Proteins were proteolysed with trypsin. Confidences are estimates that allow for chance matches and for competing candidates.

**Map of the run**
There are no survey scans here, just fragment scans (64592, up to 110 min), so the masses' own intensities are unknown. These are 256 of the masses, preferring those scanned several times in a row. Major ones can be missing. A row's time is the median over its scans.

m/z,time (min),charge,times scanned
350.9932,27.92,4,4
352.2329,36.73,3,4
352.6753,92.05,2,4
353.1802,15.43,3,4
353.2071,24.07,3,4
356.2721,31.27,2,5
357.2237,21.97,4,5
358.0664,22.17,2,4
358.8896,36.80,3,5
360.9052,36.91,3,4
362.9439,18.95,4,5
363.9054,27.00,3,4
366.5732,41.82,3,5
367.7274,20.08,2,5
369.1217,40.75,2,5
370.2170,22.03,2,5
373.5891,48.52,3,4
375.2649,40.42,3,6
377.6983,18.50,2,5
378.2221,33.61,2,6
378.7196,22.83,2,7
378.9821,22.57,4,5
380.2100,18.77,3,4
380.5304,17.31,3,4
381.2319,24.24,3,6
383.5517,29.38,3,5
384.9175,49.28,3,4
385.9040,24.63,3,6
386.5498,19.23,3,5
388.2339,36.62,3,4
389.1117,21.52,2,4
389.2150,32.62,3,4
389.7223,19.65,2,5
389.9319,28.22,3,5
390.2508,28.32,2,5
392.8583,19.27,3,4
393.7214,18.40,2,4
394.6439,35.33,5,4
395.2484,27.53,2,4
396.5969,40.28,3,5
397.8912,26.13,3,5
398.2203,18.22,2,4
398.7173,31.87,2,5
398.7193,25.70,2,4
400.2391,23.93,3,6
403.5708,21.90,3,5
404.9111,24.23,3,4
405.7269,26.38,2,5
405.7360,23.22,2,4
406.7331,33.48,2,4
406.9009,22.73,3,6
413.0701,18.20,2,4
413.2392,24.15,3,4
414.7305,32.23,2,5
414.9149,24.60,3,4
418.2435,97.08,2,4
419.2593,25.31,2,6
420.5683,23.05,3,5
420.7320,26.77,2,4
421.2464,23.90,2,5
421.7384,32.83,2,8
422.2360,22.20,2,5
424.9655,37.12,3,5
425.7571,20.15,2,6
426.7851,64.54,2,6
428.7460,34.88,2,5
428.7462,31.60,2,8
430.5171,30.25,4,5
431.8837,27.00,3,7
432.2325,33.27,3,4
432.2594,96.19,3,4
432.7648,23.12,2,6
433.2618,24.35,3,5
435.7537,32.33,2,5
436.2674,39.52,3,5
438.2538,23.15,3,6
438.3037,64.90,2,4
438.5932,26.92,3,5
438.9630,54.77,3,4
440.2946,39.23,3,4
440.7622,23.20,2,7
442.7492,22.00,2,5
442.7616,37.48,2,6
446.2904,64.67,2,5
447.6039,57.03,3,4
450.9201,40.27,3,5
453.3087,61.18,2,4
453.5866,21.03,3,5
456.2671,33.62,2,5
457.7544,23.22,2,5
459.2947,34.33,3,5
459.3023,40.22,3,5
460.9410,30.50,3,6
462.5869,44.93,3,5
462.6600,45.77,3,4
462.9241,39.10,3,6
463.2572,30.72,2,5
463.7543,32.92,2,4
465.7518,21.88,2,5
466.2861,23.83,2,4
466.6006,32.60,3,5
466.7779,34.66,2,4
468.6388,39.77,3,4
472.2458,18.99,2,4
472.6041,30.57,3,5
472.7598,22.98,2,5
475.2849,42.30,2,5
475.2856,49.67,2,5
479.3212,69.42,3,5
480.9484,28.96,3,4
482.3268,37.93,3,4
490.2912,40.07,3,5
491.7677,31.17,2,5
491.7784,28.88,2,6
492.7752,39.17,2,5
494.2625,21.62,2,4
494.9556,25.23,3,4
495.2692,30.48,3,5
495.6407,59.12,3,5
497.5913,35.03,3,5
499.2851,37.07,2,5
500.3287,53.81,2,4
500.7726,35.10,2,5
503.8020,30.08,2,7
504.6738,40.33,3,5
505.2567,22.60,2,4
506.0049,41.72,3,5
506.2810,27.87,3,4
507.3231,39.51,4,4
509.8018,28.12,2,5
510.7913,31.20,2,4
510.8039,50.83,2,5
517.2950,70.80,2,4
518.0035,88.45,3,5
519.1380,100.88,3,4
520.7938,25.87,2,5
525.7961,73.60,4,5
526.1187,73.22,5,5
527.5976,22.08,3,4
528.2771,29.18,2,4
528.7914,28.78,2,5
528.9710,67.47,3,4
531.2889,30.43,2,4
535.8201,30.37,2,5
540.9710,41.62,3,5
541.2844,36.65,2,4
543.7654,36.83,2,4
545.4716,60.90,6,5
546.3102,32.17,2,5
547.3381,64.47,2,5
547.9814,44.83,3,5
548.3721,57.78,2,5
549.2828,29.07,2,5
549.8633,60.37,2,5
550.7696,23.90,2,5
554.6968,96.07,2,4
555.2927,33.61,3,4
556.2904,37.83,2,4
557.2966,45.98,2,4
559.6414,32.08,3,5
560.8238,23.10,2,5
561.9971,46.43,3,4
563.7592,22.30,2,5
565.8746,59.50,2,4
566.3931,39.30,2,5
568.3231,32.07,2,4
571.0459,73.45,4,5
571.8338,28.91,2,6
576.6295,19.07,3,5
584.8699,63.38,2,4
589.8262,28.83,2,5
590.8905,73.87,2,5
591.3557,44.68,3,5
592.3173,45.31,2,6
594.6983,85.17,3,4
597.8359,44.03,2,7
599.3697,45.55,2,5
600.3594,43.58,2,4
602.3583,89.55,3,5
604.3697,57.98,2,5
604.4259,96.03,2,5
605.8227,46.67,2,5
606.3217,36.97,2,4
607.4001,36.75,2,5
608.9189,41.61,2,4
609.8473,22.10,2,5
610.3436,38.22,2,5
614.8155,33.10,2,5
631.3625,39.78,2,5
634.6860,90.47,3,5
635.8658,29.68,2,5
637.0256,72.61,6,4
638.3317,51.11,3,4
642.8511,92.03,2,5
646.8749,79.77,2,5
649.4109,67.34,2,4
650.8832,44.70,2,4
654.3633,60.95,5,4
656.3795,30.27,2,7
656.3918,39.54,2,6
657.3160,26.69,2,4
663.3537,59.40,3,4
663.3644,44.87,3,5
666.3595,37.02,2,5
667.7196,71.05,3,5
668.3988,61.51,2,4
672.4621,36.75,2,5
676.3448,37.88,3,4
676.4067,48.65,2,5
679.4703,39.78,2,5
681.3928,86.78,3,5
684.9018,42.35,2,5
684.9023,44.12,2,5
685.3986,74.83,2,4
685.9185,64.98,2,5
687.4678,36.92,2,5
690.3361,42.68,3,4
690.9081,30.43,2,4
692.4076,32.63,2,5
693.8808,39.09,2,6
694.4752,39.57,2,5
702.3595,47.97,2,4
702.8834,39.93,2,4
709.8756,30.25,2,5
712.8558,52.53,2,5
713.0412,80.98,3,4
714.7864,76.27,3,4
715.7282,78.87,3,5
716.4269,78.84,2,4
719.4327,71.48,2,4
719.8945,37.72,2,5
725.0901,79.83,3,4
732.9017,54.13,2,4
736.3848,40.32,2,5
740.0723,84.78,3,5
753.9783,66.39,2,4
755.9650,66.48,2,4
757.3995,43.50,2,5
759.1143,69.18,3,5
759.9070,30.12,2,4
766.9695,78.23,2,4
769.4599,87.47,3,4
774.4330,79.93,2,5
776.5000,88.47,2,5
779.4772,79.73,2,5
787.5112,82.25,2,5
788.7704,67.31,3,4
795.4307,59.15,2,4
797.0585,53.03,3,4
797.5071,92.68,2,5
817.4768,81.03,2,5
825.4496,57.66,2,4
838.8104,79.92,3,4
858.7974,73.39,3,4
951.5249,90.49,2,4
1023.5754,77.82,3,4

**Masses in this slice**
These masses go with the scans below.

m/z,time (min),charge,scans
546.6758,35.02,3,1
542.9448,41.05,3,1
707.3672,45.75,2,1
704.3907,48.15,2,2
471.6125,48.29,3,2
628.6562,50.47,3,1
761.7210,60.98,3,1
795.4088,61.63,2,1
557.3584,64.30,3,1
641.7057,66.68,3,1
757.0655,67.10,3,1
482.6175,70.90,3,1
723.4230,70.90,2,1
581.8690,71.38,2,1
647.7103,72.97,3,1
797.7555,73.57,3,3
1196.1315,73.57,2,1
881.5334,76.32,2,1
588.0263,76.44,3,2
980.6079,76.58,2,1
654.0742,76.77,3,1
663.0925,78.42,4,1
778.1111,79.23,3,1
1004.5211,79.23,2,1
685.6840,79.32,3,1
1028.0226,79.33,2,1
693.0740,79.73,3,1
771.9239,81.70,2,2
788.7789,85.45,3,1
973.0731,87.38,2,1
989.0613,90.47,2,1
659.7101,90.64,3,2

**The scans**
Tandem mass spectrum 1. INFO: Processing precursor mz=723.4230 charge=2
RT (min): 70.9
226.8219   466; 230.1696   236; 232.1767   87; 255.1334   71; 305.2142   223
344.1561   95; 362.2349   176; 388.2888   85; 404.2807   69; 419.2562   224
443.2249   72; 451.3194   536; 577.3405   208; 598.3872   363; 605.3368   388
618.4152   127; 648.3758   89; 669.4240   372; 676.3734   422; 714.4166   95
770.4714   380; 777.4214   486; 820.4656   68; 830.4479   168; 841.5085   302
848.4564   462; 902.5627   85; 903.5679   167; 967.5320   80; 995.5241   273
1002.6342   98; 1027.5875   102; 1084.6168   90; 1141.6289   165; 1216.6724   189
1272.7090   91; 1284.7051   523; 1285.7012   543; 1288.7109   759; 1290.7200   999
Ranked matches:
- (tmtpro)-GGWATAFK(tmtpro) [firm]
Peak labels: 451.3194 y1 | 777.4214 b5 | 848.4564 b6 | 676.3734 b4 | 605.3368 b3 | 770.4714 y4 | 669.4240 y3 | 598.3872 y2 | 841.5085 y5 | 995.5241 b7 | 419.2562 b2 | 305.2142 tag ion | 577.3405 a3 | 362.2349 b1 | 830.4479 b6-18 | 1027.5875 y6 | 714.4166 precursor-18(2+) | 1084.6168 y7 | 648.3758 a4 | 967.5320 a7 | 820.4656 a6

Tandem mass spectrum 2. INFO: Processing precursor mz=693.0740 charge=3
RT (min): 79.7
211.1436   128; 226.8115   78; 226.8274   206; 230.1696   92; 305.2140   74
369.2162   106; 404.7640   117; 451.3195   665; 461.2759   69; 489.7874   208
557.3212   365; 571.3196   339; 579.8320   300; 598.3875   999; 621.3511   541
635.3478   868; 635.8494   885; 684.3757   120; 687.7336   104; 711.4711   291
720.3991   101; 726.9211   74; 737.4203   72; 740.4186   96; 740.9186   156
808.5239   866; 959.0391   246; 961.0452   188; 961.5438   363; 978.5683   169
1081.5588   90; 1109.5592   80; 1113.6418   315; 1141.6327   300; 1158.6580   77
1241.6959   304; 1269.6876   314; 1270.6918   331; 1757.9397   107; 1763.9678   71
Ranked matches:
- (tmtpro)-RFELAGYQPLFK(tmtpro) [firm]
Peak labels: 598.3875 y2 | 635.8494 b8(2+)+i | 635.3478 b8(2+) | 808.5239 y4 | 451.3195 y1 | 961.5438 b6-17 | 571.3196 b7(2+) | 1270.6918 b8+i | 1113.6418 a7 | 1269.6876 b8 | 1241.6959 a8 | 1141.6327 b7 | 711.4711 y3 | 489.7874 b6(2+) | 978.5683 b6 | 740.9186 b10(2+)+i | 211.1436 internal-PL | 404.7640 y4(2+) | 369.2162 b3(2+) | 720.3991 b3-17 | 740.4186 b10(2+) | 305.2140 tag ion | 737.4203 b3 | 461.2759 b5(2+)

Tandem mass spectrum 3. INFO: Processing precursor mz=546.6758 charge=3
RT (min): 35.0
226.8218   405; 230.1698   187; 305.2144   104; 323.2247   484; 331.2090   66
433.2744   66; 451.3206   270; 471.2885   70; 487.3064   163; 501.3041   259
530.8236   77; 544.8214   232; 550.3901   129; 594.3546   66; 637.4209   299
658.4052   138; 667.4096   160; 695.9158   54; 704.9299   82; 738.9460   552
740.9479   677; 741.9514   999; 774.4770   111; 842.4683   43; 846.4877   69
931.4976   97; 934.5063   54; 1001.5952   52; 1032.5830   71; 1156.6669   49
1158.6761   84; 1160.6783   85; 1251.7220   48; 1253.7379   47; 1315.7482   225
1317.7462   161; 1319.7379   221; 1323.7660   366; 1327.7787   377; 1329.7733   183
Ranked matches: no confident match

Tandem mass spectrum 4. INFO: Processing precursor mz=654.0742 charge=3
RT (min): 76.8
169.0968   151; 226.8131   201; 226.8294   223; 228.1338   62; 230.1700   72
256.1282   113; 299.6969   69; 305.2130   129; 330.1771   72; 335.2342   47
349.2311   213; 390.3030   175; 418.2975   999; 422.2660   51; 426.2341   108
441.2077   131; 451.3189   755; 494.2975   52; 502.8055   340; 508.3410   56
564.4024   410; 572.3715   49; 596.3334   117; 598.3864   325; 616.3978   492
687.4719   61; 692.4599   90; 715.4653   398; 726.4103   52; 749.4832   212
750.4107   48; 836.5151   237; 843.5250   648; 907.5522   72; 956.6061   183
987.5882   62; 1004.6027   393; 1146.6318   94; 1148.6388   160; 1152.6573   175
Ranked matches:
- (tmtpro)-IPTVQIPASGQLK(tmtpro) [firm]
Peak labels: 418.2975 b1 | 451.3189 y1 | 843.5250 b5 | 616.3978 b3 | 564.4024 y2 | 715.4653 b4 | 1004.6027 y7 | 502.8055 y7(2+) | 598.3864 b3-18 | 836.5151 y5 | 749.4832 y4 | 956.6061 b6 | 390.3030 a1 | 169.0968 internal-PA | 441.2077 internal-PASGQ | 305.2130 tag ion | 256.1282 internal-PAS | 426.2341 internal-PTVQ | 692.4599 y3 | 907.5522 y6 | 228.1338 internal-VQ | 687.4719 a4 | 494.2975 y7-17(2+)

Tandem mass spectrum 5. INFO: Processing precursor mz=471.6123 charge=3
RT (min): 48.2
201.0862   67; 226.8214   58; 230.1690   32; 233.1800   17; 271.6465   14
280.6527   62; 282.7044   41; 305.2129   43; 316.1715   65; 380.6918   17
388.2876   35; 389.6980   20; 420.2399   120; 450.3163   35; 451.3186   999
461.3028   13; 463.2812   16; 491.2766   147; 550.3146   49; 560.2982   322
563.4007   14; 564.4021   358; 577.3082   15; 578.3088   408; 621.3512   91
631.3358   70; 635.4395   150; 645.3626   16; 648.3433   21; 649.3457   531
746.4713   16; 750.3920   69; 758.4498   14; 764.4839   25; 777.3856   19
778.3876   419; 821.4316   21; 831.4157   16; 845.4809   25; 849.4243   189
Ranked matches:
- (tmtpro)-DASAEALK(tmtpro) [firm]
Peak labels: 451.3186 y1 | 649.3457 b4 | 778.3876 b5 | 578.3088 b3 | 564.4021 y2 | 560.2982 b3-18 | 849.4243 b6 | 635.4395 y3 | 491.2766 b2 | 420.2399 b1 | 621.3512 a4 | 631.3358 b4-18 | 750.3920 a5 | 201.0862 internal-AE | 550.3146 a3 | 305.2129 tag ion | 282.7044 y2(2+) | 764.4839 y4 | 821.4316 a6 | 463.2812 a2 | 746.4713 y4-18 | 831.4157 b6-18

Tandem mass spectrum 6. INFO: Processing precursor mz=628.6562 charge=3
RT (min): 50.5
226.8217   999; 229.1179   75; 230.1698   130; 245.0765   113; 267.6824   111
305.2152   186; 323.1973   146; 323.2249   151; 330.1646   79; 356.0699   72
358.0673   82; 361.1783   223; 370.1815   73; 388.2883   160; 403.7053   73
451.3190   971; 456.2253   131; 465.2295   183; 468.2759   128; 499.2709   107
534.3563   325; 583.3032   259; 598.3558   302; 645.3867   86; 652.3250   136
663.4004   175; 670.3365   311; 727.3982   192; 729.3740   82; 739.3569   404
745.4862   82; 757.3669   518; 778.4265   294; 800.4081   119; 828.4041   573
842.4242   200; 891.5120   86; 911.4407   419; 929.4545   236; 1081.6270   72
Ranked matches:
- (tmtpro)-YDSSATLDEM(ox)K(tmtpro) [firm]
Peak labels: 451.3190 y1 | 828.4041 b5 | 757.3669 b4 | 911.4407 b6-18 | 739.3569 b4-18 | 534.3563 y2-64 | 670.3365 b3 | 598.3558 y2 | 778.4265 y4-64 | 583.3032 b2 | 929.4545 b6 | 842.4242 y4 | 727.3982 y3 | 305.2152 tag ion | 663.4004 y3-64 | 652.3250 b3-18 | 468.2759 b1 | 800.4081 a5 | 245.0765 internal-DE | 891.5120 y5-64 | 729.3740 a4 | 330.1646 internal-TLD | 229.1179 internal-LD

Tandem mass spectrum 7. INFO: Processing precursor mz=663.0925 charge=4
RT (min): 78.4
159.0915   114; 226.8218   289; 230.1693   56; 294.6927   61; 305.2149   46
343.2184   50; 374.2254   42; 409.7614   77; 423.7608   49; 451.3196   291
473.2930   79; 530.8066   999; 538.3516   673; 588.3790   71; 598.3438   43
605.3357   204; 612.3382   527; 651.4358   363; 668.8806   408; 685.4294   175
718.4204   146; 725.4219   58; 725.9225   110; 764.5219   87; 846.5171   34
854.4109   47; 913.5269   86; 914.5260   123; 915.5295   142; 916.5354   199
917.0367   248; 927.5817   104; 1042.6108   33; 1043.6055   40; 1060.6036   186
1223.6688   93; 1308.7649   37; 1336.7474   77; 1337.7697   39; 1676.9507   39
Ranked matches:
- (tmtpro)-WNIWTGETHYDAWPHK(tmtpro) [good]
Peak labels: 451.3196 y1 | 605.3357 b2 | 685.4294 y3 | 718.4204 b3 | 159.0915 Imm-W | 588.3790 y2 | 294.6927 y2(2+) | 343.2184 y3(2+) | 854.4109 b11(2+) | 305.2149 tag ion
Further peaks fit a co-eluting peptide: (tmtpro)-RAQSVVDYLISK(tmtpro) (3+, m/z 663.07): 538.3516 y2 | 651.4358 y3 | 764.5219 y4 | 927.5817 y5 | 1042.6108 y6 | 1060.6036 b7 | 1223.6688 b8 | 1336.7474 b9

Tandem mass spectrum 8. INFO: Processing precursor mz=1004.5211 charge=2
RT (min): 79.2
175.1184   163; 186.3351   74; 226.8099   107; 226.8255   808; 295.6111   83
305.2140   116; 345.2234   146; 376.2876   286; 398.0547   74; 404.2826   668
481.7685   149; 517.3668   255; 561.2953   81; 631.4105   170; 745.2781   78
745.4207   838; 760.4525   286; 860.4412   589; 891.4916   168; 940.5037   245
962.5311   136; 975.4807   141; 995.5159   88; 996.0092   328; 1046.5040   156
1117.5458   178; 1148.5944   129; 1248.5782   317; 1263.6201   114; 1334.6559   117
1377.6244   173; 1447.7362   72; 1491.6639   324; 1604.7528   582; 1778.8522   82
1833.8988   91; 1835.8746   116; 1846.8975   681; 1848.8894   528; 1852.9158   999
Ranked matches:
- (tmtpro)-VLNEMAADDALSEAVR [firm]
Peak labels: 745.4207 y7 | 404.2826 b1 | 860.4412 y8 | 1604.7528 y15 | 996.0092 precursor-17(2+) | 1491.6639 y14 | 1248.5782 y12 | 760.4525 b4 | 376.2876 a1 | 517.3668 b2 | 1117.5458 y11 | 1377.6244 y13 | 631.4105 b3 | 891.4916 b5 | 175.1184 y1 | 1046.5040 y10 | 345.2234 y3 | 975.4807 y9 | 962.5311 b6 | 1148.5944 b8 | 1334.6559 b10 | 305.2140 tag ion | 1263.6201 b9 | 1833.8988 b15 | 995.5159 precursor-18(2+) | 561.2953 y5 | 1447.7362 b11

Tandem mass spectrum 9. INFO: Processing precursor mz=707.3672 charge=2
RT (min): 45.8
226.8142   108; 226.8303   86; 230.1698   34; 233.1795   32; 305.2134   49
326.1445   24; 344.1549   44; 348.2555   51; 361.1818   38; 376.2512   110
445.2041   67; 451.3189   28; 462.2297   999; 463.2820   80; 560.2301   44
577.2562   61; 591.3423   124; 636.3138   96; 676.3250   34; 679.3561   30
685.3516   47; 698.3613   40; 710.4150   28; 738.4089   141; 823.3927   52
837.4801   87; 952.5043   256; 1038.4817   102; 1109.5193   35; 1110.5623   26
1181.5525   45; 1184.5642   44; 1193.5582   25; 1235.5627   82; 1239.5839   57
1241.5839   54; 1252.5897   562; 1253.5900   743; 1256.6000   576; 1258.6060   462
Ranked matches:
- (tmtpro)-ASQFVDTGER [firm]
Peak labels: 462.2297 y4 | 952.5043 b6 | 738.4089 b4 | 591.3423 b3 | 376.2512 b1 | 1038.4817 y9 | 837.4801 b5 | 463.2820 b2 | 445.2041 y4-17 | 577.2562 y5 | 823.3927 y7 | 348.2555 a1 | 305.2134 tag ion | 560.2301 y5-17 | 344.1549 y3-17 | 698.3613 precursor-18(2+) | 361.1818 y3 | 676.3250 y6 | 710.4150 a4

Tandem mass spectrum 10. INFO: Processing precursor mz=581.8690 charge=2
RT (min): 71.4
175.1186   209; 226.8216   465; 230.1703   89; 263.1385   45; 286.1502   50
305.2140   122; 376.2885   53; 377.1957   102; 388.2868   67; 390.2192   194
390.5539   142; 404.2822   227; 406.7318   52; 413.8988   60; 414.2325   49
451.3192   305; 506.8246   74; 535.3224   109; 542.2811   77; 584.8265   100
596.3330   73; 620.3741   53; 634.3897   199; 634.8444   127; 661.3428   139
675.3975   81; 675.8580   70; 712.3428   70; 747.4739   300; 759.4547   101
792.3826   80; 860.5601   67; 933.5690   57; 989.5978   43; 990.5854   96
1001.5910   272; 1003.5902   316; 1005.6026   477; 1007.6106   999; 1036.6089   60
Ranked matches:
- (tmtpro)-VMVLIQR [firm]
Peak labels: 747.4739 b4 | 404.2822 b1 | 175.1186 y1 | 634.3897 b3 | 305.2140 tag ion | 535.3224 b2 | 759.4547 y6 | 860.5601 b5 | 376.2885 a1 | 286.1502 y2-17

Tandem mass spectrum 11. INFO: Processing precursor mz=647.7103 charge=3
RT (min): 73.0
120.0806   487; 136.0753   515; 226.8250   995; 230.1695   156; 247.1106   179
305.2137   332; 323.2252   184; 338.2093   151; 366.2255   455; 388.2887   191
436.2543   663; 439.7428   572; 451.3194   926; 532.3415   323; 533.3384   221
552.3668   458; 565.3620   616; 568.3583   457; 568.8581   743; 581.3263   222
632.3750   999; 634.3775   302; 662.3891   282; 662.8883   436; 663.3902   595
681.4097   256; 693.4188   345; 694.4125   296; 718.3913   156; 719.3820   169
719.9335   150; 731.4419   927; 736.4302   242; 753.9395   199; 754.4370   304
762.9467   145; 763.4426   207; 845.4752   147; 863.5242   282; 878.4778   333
Ranked matches:
- (tmtpro)-MPVVM(ox)VTGLQNK(tmtpro) [firm]
Peak labels: 632.3750 b3 | 731.4419 b4 | 451.3194 y1 | 436.2543 b1 | 565.3620 y2 | 693.4188 y3 | 878.4778 b5 | 305.2137 tag ion | 863.5242 y5

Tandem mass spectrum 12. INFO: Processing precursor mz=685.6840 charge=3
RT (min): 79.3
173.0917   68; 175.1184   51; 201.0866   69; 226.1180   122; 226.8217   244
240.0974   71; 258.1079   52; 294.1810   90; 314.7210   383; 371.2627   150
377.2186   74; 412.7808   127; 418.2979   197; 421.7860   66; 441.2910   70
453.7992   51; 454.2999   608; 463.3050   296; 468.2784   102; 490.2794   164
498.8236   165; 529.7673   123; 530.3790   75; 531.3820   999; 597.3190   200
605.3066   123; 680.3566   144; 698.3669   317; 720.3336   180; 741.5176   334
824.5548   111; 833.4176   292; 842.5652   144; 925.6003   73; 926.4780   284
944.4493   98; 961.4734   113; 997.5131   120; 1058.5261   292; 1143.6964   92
Ranked matches:
- (tmtpro)-YETIDAPQIDDLMAR [firm]
Peak labels: 698.3669 b3 | 1058.5261 y9 | 833.4176 y7 | 926.4780 b5 | 597.3190 b2 | 720.3336 y6 | 490.2794 y4 | 680.3566 b3-18 | 529.7673 y9(2+) | 605.3066 y5 | 997.5131 b6 | 961.4734 y8 | 468.2784 b1 | 944.4493 y8-17 | 175.1184 y1

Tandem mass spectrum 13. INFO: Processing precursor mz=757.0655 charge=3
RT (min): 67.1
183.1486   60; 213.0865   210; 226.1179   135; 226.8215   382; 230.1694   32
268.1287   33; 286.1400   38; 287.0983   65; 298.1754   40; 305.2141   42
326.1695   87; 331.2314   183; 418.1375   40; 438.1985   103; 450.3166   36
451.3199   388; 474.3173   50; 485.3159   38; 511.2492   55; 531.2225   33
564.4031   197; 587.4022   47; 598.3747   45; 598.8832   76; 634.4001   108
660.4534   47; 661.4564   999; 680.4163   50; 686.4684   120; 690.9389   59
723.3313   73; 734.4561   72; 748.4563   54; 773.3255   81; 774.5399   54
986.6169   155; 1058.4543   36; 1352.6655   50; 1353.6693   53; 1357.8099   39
Ranked matches:
- NGDMLNQPSTPQPDIPLK(tmtpro) [firm]
Peak labels: 661.4564 y3 | 451.3199 y1 | 213.0865 internal-PD | 564.4031 y2 | 331.2314 y3(2+) | 986.6169 y6 | 226.1179 internal-QP | 438.1985 internal-PQPD | 326.1695 internal-PDI | 773.3255 b7 | 287.0983 b3 | 511.2492 internal-PSTPQ | 774.5399 y4 | 305.2141 tag ion | 418.1375 b4 | 286.1400 internal-PST | 1058.4543 b10 | 268.1287 internal-PST-18 | 531.2225 b5

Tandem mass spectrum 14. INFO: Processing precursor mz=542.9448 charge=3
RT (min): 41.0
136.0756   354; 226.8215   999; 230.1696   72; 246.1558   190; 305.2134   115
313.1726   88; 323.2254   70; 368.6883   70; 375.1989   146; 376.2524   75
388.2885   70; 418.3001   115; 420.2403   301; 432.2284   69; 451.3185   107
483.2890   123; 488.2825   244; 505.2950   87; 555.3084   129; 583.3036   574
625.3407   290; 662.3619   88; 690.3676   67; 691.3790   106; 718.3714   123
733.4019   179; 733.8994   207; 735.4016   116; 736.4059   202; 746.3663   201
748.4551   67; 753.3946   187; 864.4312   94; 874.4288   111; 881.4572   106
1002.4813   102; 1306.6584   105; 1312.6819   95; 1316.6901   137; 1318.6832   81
Ranked matches:
- (tmtpro)-DYYQQHLEAR [firm]
Peak labels: 583.3036 b2 | 136.0756 Imm-Y | 420.2403 b1 | 625.3407 y5 | 488.2825 y4 | 746.3663 b3 | 246.1558 y2 | 753.3946 y6 | 375.1989 y3 | 555.3084 a2 | 718.3714 a3 | 305.2134 tag ion | 874.4288 b4 | 881.4572 y7 | 1002.4813 b5 | 864.4312 y7-17 | 313.1726 y5(2+) | 368.6883 y6-17(2+) | 432.2284 y7-18(2+)

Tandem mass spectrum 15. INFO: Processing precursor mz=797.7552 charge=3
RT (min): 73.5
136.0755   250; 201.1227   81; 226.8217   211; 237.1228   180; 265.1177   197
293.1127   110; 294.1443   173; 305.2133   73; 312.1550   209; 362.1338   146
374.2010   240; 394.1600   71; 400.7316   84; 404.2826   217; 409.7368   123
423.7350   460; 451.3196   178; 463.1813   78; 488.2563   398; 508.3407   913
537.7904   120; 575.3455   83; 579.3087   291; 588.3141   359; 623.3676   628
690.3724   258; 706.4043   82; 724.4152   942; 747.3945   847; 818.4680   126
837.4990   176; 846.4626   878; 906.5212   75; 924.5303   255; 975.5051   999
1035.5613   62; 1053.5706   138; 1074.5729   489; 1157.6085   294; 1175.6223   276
Ranked matches:
- (tmtpro)-VGNDGVEVTYESLTDGK(tmtpro) [firm]
Peak labels: 975.5051 b7 | 724.4152 y4 | 508.3407 y2 | 846.4626 b6 | 747.3945 b5 | 623.3676 y3 | 1074.5729 b8 | 1157.6085 b9-18 | 1175.6223 b9 | 690.3724 b4 | 924.5303 y6 | 136.0755 Imm-Y | 404.2826 b1 | 265.1177 internal-TY | 237.1228 internal-TY-28 | 451.3196 y1 | 837.4990 y5 | 1053.5706 y7 | 818.4680 a6 | 293.1127 internal-YE | 575.3455 b3 | 706.4043 y4-18 | 201.1227 internal-VT | 906.5212 y6-18 | 305.2133 tag ion | 394.1600 internal-TYE | 1035.5613 y7-18

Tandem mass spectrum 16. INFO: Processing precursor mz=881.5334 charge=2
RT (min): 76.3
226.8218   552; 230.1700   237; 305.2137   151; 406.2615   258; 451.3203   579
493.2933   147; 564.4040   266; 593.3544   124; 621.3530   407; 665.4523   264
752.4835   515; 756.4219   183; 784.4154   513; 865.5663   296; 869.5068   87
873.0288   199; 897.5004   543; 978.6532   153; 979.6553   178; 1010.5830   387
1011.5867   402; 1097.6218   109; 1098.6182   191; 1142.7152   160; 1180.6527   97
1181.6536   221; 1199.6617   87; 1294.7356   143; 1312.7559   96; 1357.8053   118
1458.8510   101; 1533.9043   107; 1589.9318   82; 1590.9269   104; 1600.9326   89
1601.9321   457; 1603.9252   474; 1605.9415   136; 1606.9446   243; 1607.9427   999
Ranked matches:
- (tmtpro)-TSQYLLSTLK(tmtpro) [firm]
Peak labels: 451.3203 y1 | 897.5004 b5 | 752.4835 y4 | 784.4154 b4 | 621.3530 b3 | 1011.5867 b6+i | 1010.5830 b6 | 865.5663 y5 | 564.4040 y2 | 665.4523 y3 | 406.2615 b1 | 873.0288 precursor-17(2+) | 756.4219 a4 | 979.6553 y6+i | 978.6532 y6 | 305.2137 tag ion | 493.2933 b2 | 593.3544 a3 | 1097.6218 b7 | 1180.6527 b8-18 | 869.5068 a5

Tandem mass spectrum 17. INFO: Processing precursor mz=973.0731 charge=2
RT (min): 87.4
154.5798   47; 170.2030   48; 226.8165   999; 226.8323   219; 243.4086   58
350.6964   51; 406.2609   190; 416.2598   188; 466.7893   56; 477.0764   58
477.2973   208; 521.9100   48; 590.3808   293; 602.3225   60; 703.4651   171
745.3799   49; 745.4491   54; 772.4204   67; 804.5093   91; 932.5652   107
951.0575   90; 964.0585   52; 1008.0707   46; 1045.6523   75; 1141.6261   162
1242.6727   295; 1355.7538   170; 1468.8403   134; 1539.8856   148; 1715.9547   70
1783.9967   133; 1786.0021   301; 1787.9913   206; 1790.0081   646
Ranked matches:
- (tmtpro)-TALITGALQGIGEGIAR [firm]
Peak labels: 1242.6727 y13 | 590.3808 b3 | 477.2973 b2 | 406.2609 b1 | 416.2598 y4 | 703.4651 b4 | 1355.7538 y14 | 1141.6261 y12 | 1539.8856 y16 | 1468.8403 y15 | 932.5652 b7 | 804.5093 b5 | 1045.6523 b8 | 772.4204 y8 | 602.3225 y6 | 964.0585 precursor-18(2+)

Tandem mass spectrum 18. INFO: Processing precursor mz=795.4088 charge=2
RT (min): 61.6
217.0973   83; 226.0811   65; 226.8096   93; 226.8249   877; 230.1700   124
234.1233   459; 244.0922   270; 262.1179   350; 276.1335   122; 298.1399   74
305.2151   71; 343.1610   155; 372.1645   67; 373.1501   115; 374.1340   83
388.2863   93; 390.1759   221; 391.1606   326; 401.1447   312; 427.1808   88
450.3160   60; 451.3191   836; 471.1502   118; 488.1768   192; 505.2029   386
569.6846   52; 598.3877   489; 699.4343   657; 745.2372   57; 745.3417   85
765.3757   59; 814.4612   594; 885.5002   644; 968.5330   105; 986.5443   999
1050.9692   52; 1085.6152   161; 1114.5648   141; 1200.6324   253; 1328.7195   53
Ranked matches:
- NFQDVTADTFK(tmtpro) [firm]
Peak labels: 986.5443 y6 | 451.3191 y1 | 699.4343 y3 | 885.5002 y5 | 814.4612 y4 | 598.3877 y2 | 234.1233 a2 | 505.2029 b4 | 262.1179 b2 | 391.1606 internal-FQD | 244.0922 internal-QD | 1200.6324 y8 | 390.1759 b3 | 488.1768 b4-17 | 1085.6152 y7 | 343.1610 internal-QDV | 276.1335 internal-FQ | 373.1501 b3-17 | 968.5330 y6-18 | 305.2151 tag ion | 372.1645 b3-18

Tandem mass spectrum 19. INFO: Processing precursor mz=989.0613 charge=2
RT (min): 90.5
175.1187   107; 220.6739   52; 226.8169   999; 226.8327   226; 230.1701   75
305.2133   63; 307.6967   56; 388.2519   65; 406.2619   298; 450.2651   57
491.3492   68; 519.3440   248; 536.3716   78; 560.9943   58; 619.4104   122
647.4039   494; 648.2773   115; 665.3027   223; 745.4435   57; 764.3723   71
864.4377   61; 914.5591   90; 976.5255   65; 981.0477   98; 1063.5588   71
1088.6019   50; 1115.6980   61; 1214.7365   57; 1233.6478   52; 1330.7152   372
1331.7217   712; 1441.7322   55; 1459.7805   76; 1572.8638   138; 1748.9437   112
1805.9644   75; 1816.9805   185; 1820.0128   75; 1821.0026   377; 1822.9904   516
Ranked matches:
- (tmtpro)-TLQPGLSLVVPFMDR [firm]
Peak labels: 647.4039 b3 | 1330.7152 y12 | 406.2619 b1 | 519.3440 b2 | 665.3027 y5 | 619.4104 a3 | 648.2773 y5-17 | 175.1187 y1 | 914.5591 b6 | 764.3723 y6 | 1063.5588 y9 | 491.3492 a2 | 976.5255 y8 | 305.2133 tag ion | 1441.7322 y13-17

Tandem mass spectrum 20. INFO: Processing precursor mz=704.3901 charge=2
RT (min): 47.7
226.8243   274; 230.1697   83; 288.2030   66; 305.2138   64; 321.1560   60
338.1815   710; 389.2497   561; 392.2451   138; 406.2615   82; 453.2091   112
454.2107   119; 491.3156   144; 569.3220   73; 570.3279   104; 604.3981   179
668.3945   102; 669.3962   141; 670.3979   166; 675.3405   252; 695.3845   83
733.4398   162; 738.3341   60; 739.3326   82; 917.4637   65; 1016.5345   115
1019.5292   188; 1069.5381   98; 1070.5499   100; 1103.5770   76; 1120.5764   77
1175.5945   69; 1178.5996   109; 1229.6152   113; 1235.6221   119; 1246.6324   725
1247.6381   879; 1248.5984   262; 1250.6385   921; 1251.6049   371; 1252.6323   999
Ranked matches:
- (tmtpro)-SVIENGDTIR [firm]
Peak labels: 389.2497 y3 | 675.3405 y6 | 1019.5292 b7 | 604.3981 b3 | 733.4398 b4 | 491.3156 b2 | 392.2451 b1 | 1016.5345 y9 | 695.3845 precursor-18(2+) | 1120.5764 b8 | 288.2030 y2 | 917.4637 y8 | 305.2138 tag ion

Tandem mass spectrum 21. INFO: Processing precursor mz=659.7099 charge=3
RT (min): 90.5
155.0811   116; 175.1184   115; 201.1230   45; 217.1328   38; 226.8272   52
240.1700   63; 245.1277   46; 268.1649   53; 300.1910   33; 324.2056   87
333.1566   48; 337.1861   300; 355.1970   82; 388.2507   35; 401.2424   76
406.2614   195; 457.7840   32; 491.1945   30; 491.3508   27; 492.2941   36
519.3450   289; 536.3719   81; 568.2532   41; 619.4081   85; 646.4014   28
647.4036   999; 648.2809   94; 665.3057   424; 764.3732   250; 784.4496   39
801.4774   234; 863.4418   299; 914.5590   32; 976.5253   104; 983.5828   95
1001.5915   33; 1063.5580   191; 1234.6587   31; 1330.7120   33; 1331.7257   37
Same neutral mass as scan 19, at another charge and at about the same time. Shared peaks include scan 19's b3, b6, y1, y5, y6, y8, y9 and y12.
Ranked matches:
- (tmtpro)-TLQPGLSLVVPFMDR [firm]
Peak labels: 647.4036 b3 | 665.3057 y5 | 863.4418 y7 | 519.3450 b2 | 764.3732 y6 | 801.4774 b5 | 406.2614 b1 | 1063.5580 y9 | 155.0811 internal-PG | 175.1184 y1 | 976.5253 y8 | 983.5828 b7-18 | 648.2809 y5-17 | 619.4081 a3 | 355.1970 internal-PGLS | 268.1649 internal-PGL | 333.1566 y5(2+) | 245.1277 internal-PF | 201.1230 internal-LS | 568.2532 y4 | 784.4496 b5-17 | 217.1328 internal-PF-28 | 1331.7257 y12+i | 300.1910 internal-SLV | 1330.7120 y12 | 1001.5915 b7 | 914.5590 b6 | 491.1945 internal-PFMD | 491.3508 a2

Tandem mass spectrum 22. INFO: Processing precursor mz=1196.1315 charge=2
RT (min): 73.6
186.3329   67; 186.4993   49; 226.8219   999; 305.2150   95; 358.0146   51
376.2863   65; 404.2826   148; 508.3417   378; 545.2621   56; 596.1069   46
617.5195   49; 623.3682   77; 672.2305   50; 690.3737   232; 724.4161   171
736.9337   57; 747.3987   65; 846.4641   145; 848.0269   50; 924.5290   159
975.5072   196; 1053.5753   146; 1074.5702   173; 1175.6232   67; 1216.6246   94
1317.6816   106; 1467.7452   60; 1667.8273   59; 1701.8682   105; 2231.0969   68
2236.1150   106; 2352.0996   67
Same neutral mass as scan 15, in a different charge state and at about the same time. Shared peaks include scan 15's b7, b8, b9, y2, y3, y4, y6 and y7.
Ranked matches:
- (tmtpro)-VGNDGVEVTYESLTDGK(tmtpro) [firm]
Peak labels: 508.3417 y2 | 690.3737 b4 | 975.5072 b7 | 1074.5702 b8 | 724.4161 y4 | 924.5290 y6 | 404.2826 b1 | 1053.5753 y7 | 846.4641 b6 | 1317.6816 y9 | 305.2150 tag ion | 623.3682 y3 | 1175.6232 b9 | 747.3987 b5 | 376.2863 a1

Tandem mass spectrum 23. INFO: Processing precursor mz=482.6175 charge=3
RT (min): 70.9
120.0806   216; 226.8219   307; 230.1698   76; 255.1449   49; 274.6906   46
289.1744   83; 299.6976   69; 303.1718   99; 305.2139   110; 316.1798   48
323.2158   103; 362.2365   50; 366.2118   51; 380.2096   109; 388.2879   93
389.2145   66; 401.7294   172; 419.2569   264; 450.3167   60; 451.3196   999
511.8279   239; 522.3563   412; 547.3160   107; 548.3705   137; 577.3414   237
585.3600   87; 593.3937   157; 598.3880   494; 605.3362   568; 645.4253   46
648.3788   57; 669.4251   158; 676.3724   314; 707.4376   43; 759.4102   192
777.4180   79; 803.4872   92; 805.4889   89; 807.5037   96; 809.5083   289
The same neutral mass as scan 1, at another charge and at about the same time. Recurring here: scan 1's b1, b2, b3, b4, b5, y1, y2 and y3.
Ranked matches:
- (tmtpro)-GGWATAFK(tmtpro) [firm]
Peak labels: 451.3196 y1 | 605.3362 b3 | 598.3880 y2 | 676.3724 b4 | 419.2569 b2 | 577.3414 a3 | 120.0806 Imm-F | 759.4102 b5-18 | 669.4251 y3 | 305.2139 tag ion | 777.4180 b5 | 299.6976 y2(2+) | 648.3788 a4 | 362.2365 b1

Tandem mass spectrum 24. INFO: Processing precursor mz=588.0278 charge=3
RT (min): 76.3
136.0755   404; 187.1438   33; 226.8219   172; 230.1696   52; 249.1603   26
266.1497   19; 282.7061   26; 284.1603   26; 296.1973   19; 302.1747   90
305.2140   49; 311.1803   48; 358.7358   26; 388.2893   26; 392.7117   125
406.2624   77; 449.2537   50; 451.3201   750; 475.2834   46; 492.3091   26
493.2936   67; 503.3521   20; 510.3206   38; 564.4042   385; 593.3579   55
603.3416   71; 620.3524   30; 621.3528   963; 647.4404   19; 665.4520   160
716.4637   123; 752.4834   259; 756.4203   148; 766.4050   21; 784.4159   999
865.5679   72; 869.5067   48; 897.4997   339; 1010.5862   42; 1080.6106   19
Same neutral mass as scan 16, at another charge and at about the same time. Recurring here: that scan's b4, b5, b6, y1, y2, y3, y4 and y5.
Ranked matches:
- (tmtpro)-TSQYLLSTLK(tmtpro) [good]
Peak labels: 784.4159 b4 | 621.3528 b3 | 451.3201 y1 | 136.0755 Imm-Y | 564.4042 y2 | 897.4997 b5 | 752.4834 y4 | 665.4520 y3 | 756.4203 a4 | 406.2624 b1 | 865.5679 y5 | 603.3416 b3-18 | 493.2936 b2 | 593.3579 a3 | 305.2140 tag ion | 869.5067 a5 | 475.2834 b2-18 | 1010.5862 b6 | 282.7061 y2(2+) | 766.4050 b4-18 | 647.4404 y3-18

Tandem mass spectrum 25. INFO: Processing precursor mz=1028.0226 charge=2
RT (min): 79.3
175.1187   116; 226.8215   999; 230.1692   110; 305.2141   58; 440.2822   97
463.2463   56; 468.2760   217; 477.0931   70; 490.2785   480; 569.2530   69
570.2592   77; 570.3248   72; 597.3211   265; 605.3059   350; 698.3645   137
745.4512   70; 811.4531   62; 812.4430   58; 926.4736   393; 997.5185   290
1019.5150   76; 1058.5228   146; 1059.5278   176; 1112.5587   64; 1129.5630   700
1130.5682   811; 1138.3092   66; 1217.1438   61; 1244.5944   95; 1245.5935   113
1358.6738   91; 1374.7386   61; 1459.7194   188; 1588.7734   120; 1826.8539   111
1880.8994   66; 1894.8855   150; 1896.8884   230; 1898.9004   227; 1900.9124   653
The same neutral mass as scan 12, in a different charge state and at about the same time. Shared peaks include scan 12's b2, b3, b5, b6, y1, y4, y5 and y9.
Ranked matches:
- (tmtpro)-YETIDAPQIDDLMAR [firm]
Peak labels: 1130.5682 y10+i | 1129.5630 y10 | 490.2785 y4 | 926.4736 b5 | 605.3059 y5 | 997.5185 b6 | 597.3211 b2 | 468.2760 b1 | 1059.5278 y9+i | 1058.5228 y9 | 698.3645 b3 | 175.1187 y1 | 1245.5935 y11+i | 440.2822 a1 | 1244.5944 y11 | 1019.5150 precursor-17(2+) | 569.2530 internal-PQIDD | 1880.8994 b14 | 811.4531 b4 | 305.2141 tag ion

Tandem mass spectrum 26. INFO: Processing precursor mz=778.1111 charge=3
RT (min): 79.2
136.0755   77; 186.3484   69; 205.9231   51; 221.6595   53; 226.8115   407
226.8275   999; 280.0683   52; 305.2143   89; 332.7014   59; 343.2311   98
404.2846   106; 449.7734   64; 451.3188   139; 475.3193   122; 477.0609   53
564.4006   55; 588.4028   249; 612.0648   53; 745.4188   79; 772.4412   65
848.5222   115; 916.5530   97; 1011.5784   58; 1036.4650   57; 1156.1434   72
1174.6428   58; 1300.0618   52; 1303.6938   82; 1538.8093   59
Ranked matches:
- (tmtpro)-VAIPYYYELHSQLK(tmtpro) [firm]
Peak labels: 588.4028 b3 | 451.3188 y1 | 475.3193 b2 | 848.5222 b5 | 404.2846 b1 | 916.5530 y5 | 305.2143 tag ion | 1303.6938 b8 | 136.0755 Imm-Y | 772.4412 precursor-17(3+) | 449.7734 y5-18(2+) | 1011.5784 b6 | 1174.6428 b7 | 564.4006 y2

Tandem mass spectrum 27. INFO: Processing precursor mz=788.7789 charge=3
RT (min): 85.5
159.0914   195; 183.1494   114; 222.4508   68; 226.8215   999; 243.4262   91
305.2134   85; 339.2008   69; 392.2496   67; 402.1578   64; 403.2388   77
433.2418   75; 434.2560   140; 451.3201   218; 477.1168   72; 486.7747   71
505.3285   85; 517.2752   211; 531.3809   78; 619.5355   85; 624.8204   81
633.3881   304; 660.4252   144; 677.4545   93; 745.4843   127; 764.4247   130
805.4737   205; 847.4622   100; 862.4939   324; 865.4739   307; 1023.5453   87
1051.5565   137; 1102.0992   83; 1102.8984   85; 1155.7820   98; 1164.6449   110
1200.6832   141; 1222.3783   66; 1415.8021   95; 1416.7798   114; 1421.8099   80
Ranked matches:
- (tmtpro)-SIQMTWLPIQGPEQK(tmtpro) [firm]
Peak labels: 862.4939 y5 | 865.4739 b5 | 633.3881 b3 | 451.3201 y1 | 805.4737 y4 | 159.0914 Imm-W | 1200.6832 y8 | 1051.5565 b6 | 764.4247 b4 | 1164.6449 b7 | 847.4622 b5-18 | 305.2134 tag ion | 505.3285 b2 | 403.2388 y4(2+) | 486.7747 y6-18(2+) | 339.2008 internal-PIQ | 392.2496 b1

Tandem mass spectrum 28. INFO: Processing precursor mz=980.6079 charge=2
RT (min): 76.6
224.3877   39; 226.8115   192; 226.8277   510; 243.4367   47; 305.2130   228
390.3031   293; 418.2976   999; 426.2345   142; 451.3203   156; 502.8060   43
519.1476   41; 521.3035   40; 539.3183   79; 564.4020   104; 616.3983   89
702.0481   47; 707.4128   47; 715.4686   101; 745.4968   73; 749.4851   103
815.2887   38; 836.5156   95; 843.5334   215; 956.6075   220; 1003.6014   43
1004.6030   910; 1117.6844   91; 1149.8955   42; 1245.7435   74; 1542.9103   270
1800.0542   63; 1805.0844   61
The same neutral mass as scan 4, in a different charge state and at about the same time. The peaks in common include scan 4's b5, b6, y1, y2, y4, y5, y7 and y7(2+).
Ranked matches:
- (tmtpro)-IPTVQIPASGQLK(tmtpro) [firm]
Peak labels: 418.2976 b1 | 1004.6030 y7 | 390.3031 a1 | 1542.9103 y12 | 305.2130 tag ion | 956.6075 b6 | 843.5334 b5 | 451.3203 y1 | 426.2345 internal-PTVQ | 564.4020 y2 | 749.4851 y4 | 715.4686 b4 | 836.5156 y5 | 1117.6844 y8 | 616.3983 b3 | 539.3183 internal-PTVQI | 1245.7435 y9 | 502.8060 y7(2+)

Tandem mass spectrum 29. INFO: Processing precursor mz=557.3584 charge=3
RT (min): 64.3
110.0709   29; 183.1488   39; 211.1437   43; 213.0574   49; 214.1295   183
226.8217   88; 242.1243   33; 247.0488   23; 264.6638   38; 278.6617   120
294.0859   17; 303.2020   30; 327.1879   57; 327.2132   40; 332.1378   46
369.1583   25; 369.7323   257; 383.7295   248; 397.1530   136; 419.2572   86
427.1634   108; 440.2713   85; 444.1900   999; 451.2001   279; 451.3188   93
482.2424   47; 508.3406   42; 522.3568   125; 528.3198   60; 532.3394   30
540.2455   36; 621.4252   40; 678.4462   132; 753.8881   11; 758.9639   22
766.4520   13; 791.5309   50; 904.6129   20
Ranked matches:
- (tmtpro)-NHPLLLGVAK(tmtpro) [firm]
Peak labels: 383.7295 b4(2+) | 678.4462 y4 | 522.3568 y2 | 278.6617 b2(2+) | 451.3188 y1 | 419.2572 b1 | 440.2713 b5(2+) | 528.3198 a2 | 327.1879 b3(2+) | 791.5309 y5 | 621.4252 y3 | 110.0709 Imm-H | 904.6129 y6 | 766.4520 b4

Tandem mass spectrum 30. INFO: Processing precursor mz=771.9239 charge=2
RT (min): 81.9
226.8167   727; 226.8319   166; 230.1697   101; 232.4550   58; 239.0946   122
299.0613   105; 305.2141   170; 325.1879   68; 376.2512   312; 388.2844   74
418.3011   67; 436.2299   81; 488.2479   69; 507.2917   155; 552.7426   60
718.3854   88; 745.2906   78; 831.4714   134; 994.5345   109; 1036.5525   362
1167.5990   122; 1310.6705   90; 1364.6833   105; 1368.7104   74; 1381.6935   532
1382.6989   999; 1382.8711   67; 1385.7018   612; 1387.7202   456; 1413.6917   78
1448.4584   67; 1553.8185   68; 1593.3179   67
Ranked matches:
- (tmtpro)-AMPNLYIGFGR [firm]
Peak labels: 1036.5525 y9 | 376.2512 b1 | 305.2141 tag ion | 507.2917 b2 | 831.4714 b5 | 1167.5990 y10 | 994.5345 b6 | 718.3854 b4 | 436.2299 y4 | 488.2479 internal-PNLY | 325.1879 internal-PNL

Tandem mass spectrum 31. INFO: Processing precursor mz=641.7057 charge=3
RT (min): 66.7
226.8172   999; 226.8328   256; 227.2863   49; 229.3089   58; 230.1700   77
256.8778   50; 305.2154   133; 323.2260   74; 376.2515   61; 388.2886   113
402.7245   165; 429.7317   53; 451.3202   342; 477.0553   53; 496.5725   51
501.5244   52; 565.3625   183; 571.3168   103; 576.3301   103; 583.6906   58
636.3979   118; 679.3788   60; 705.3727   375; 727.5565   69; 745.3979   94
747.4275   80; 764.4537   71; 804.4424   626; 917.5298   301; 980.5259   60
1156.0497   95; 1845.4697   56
Ranked matches:
- (tmtpro)-AEAQ(deam)VIIEQANK(tmtpro) [firm]
Peak labels: 804.4424 b5 | 705.3727 b4 | 451.3202 y1 | 917.5298 b6 | 565.3625 y2 | 305.2154 tag ion | 636.3979 y3 | 576.3301 b3 | 747.4275 y4-17 | 764.4537 y4 | 376.2515 b1

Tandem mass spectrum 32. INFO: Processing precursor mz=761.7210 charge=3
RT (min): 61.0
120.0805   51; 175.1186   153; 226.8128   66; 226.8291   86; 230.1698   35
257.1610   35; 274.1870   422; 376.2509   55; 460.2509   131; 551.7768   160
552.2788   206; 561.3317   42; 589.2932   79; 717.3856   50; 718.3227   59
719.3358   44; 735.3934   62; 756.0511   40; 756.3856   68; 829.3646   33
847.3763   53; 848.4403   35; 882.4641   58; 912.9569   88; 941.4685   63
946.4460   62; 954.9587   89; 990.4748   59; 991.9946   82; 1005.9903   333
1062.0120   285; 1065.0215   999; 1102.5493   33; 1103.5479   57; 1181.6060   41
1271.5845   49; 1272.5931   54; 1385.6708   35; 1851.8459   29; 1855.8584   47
Ranked matches:
- (tmtpro)-AGGASSFLADRVEEEGEVR [firm]
Peak labels: 274.1870 y2 | 552.2788 y9(2+)+i | 551.7768 y9(2+) | 175.1186 y1 | 460.2509 y4 | 589.2932 y5 | 756.3856 precursor-17(3+)+i | 735.3934 b6 | 946.4460 y8 | 882.4641 b7 | 376.2509 b1 | 1272.5931 y11-17+i | 847.3763 y7 | 120.0805 Imm-F | 717.3856 b6-18 | 1271.5845 y11-17 | 561.3317 b4 | 1181.6060 b10 | 756.0511 precursor-17(3+) | 257.1610 y2-17 | 1102.5493 y9 | 829.3646 y7-18

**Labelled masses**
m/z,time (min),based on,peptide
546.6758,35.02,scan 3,no label
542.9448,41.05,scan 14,(tmtpro)-DYYQQHLEAR
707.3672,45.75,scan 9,(tmtpro)-ASQFVDTGER
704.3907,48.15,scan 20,(tmtpro)-SVIENGDTIR
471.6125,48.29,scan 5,(tmtpro)-DASAEALK(tmtpro)
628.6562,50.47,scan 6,(tmtpro)-YDSSATLDEM(ox)K(tmtpro)
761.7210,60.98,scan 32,(tmtpro)-AGGASSFLADRVEEEGEVR
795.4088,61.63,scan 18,NFQDVTADTFK(tmtpro)
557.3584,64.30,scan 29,(tmtpro)-NHPLLLGVAK(tmtpro)
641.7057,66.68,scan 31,(tmtpro)-AEAQ(deam)VIIEQANK(tmtpro)
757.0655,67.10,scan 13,NGDMLNQPSTPQPDIPLK(tmtpro)
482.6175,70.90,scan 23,(tmtpro)-GGWATAFK(tmtpro)
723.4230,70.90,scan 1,(tmtpro)-GGWATAFK(tmtpro)
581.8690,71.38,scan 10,(tmtpro)-VMVLIQR
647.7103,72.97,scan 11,(tmtpro)-MPVVM(ox)VTGLQNK(tmtpro)
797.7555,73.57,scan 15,(tmtpro)-VGNDGVEVTYESLTDGK(tmtpro)
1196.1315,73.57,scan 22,(tmtpro)-VGNDGVEVTYESLTDGK(tmtpro)
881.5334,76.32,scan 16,(tmtpro)-TSQYLLSTLK(tmtpro)
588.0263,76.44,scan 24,(tmtpro)-TSQYLLSTLK(tmtpro)
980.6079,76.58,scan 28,(tmtpro)-IPTVQIPASGQLK(tmtpro)
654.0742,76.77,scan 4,(tmtpro)-IPTVQIPASGQLK(tmtpro)
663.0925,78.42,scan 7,(tmtpro)-WNIWTGETHYDAWPHK(tmtpro)
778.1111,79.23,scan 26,(tmtpro)-VAIPYYYELHSQLK(tmtpro)
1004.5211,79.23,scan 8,(tmtpro)-VLNEMAADDALSEAVR
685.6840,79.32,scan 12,(tmtpro)-YETIDAPQIDDLMAR
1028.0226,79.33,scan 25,(tmtpro)-YETIDAPQIDDLMAR
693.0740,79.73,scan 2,(tmtpro)-RFELAGYQPLFK(tmtpro)
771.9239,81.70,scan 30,(tmtpro)-AMPNLYIGFGR
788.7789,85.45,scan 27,(tmtpro)-SIQMTWLPIQGPEQK(tmtpro)
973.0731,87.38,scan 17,(tmtpro)-TALITGALQGIGEGIAR
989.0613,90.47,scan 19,(tmtpro)-TLQPGLSLVVPFMDR
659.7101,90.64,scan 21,(tmtpro)-TLQPGLSLVVPFMDR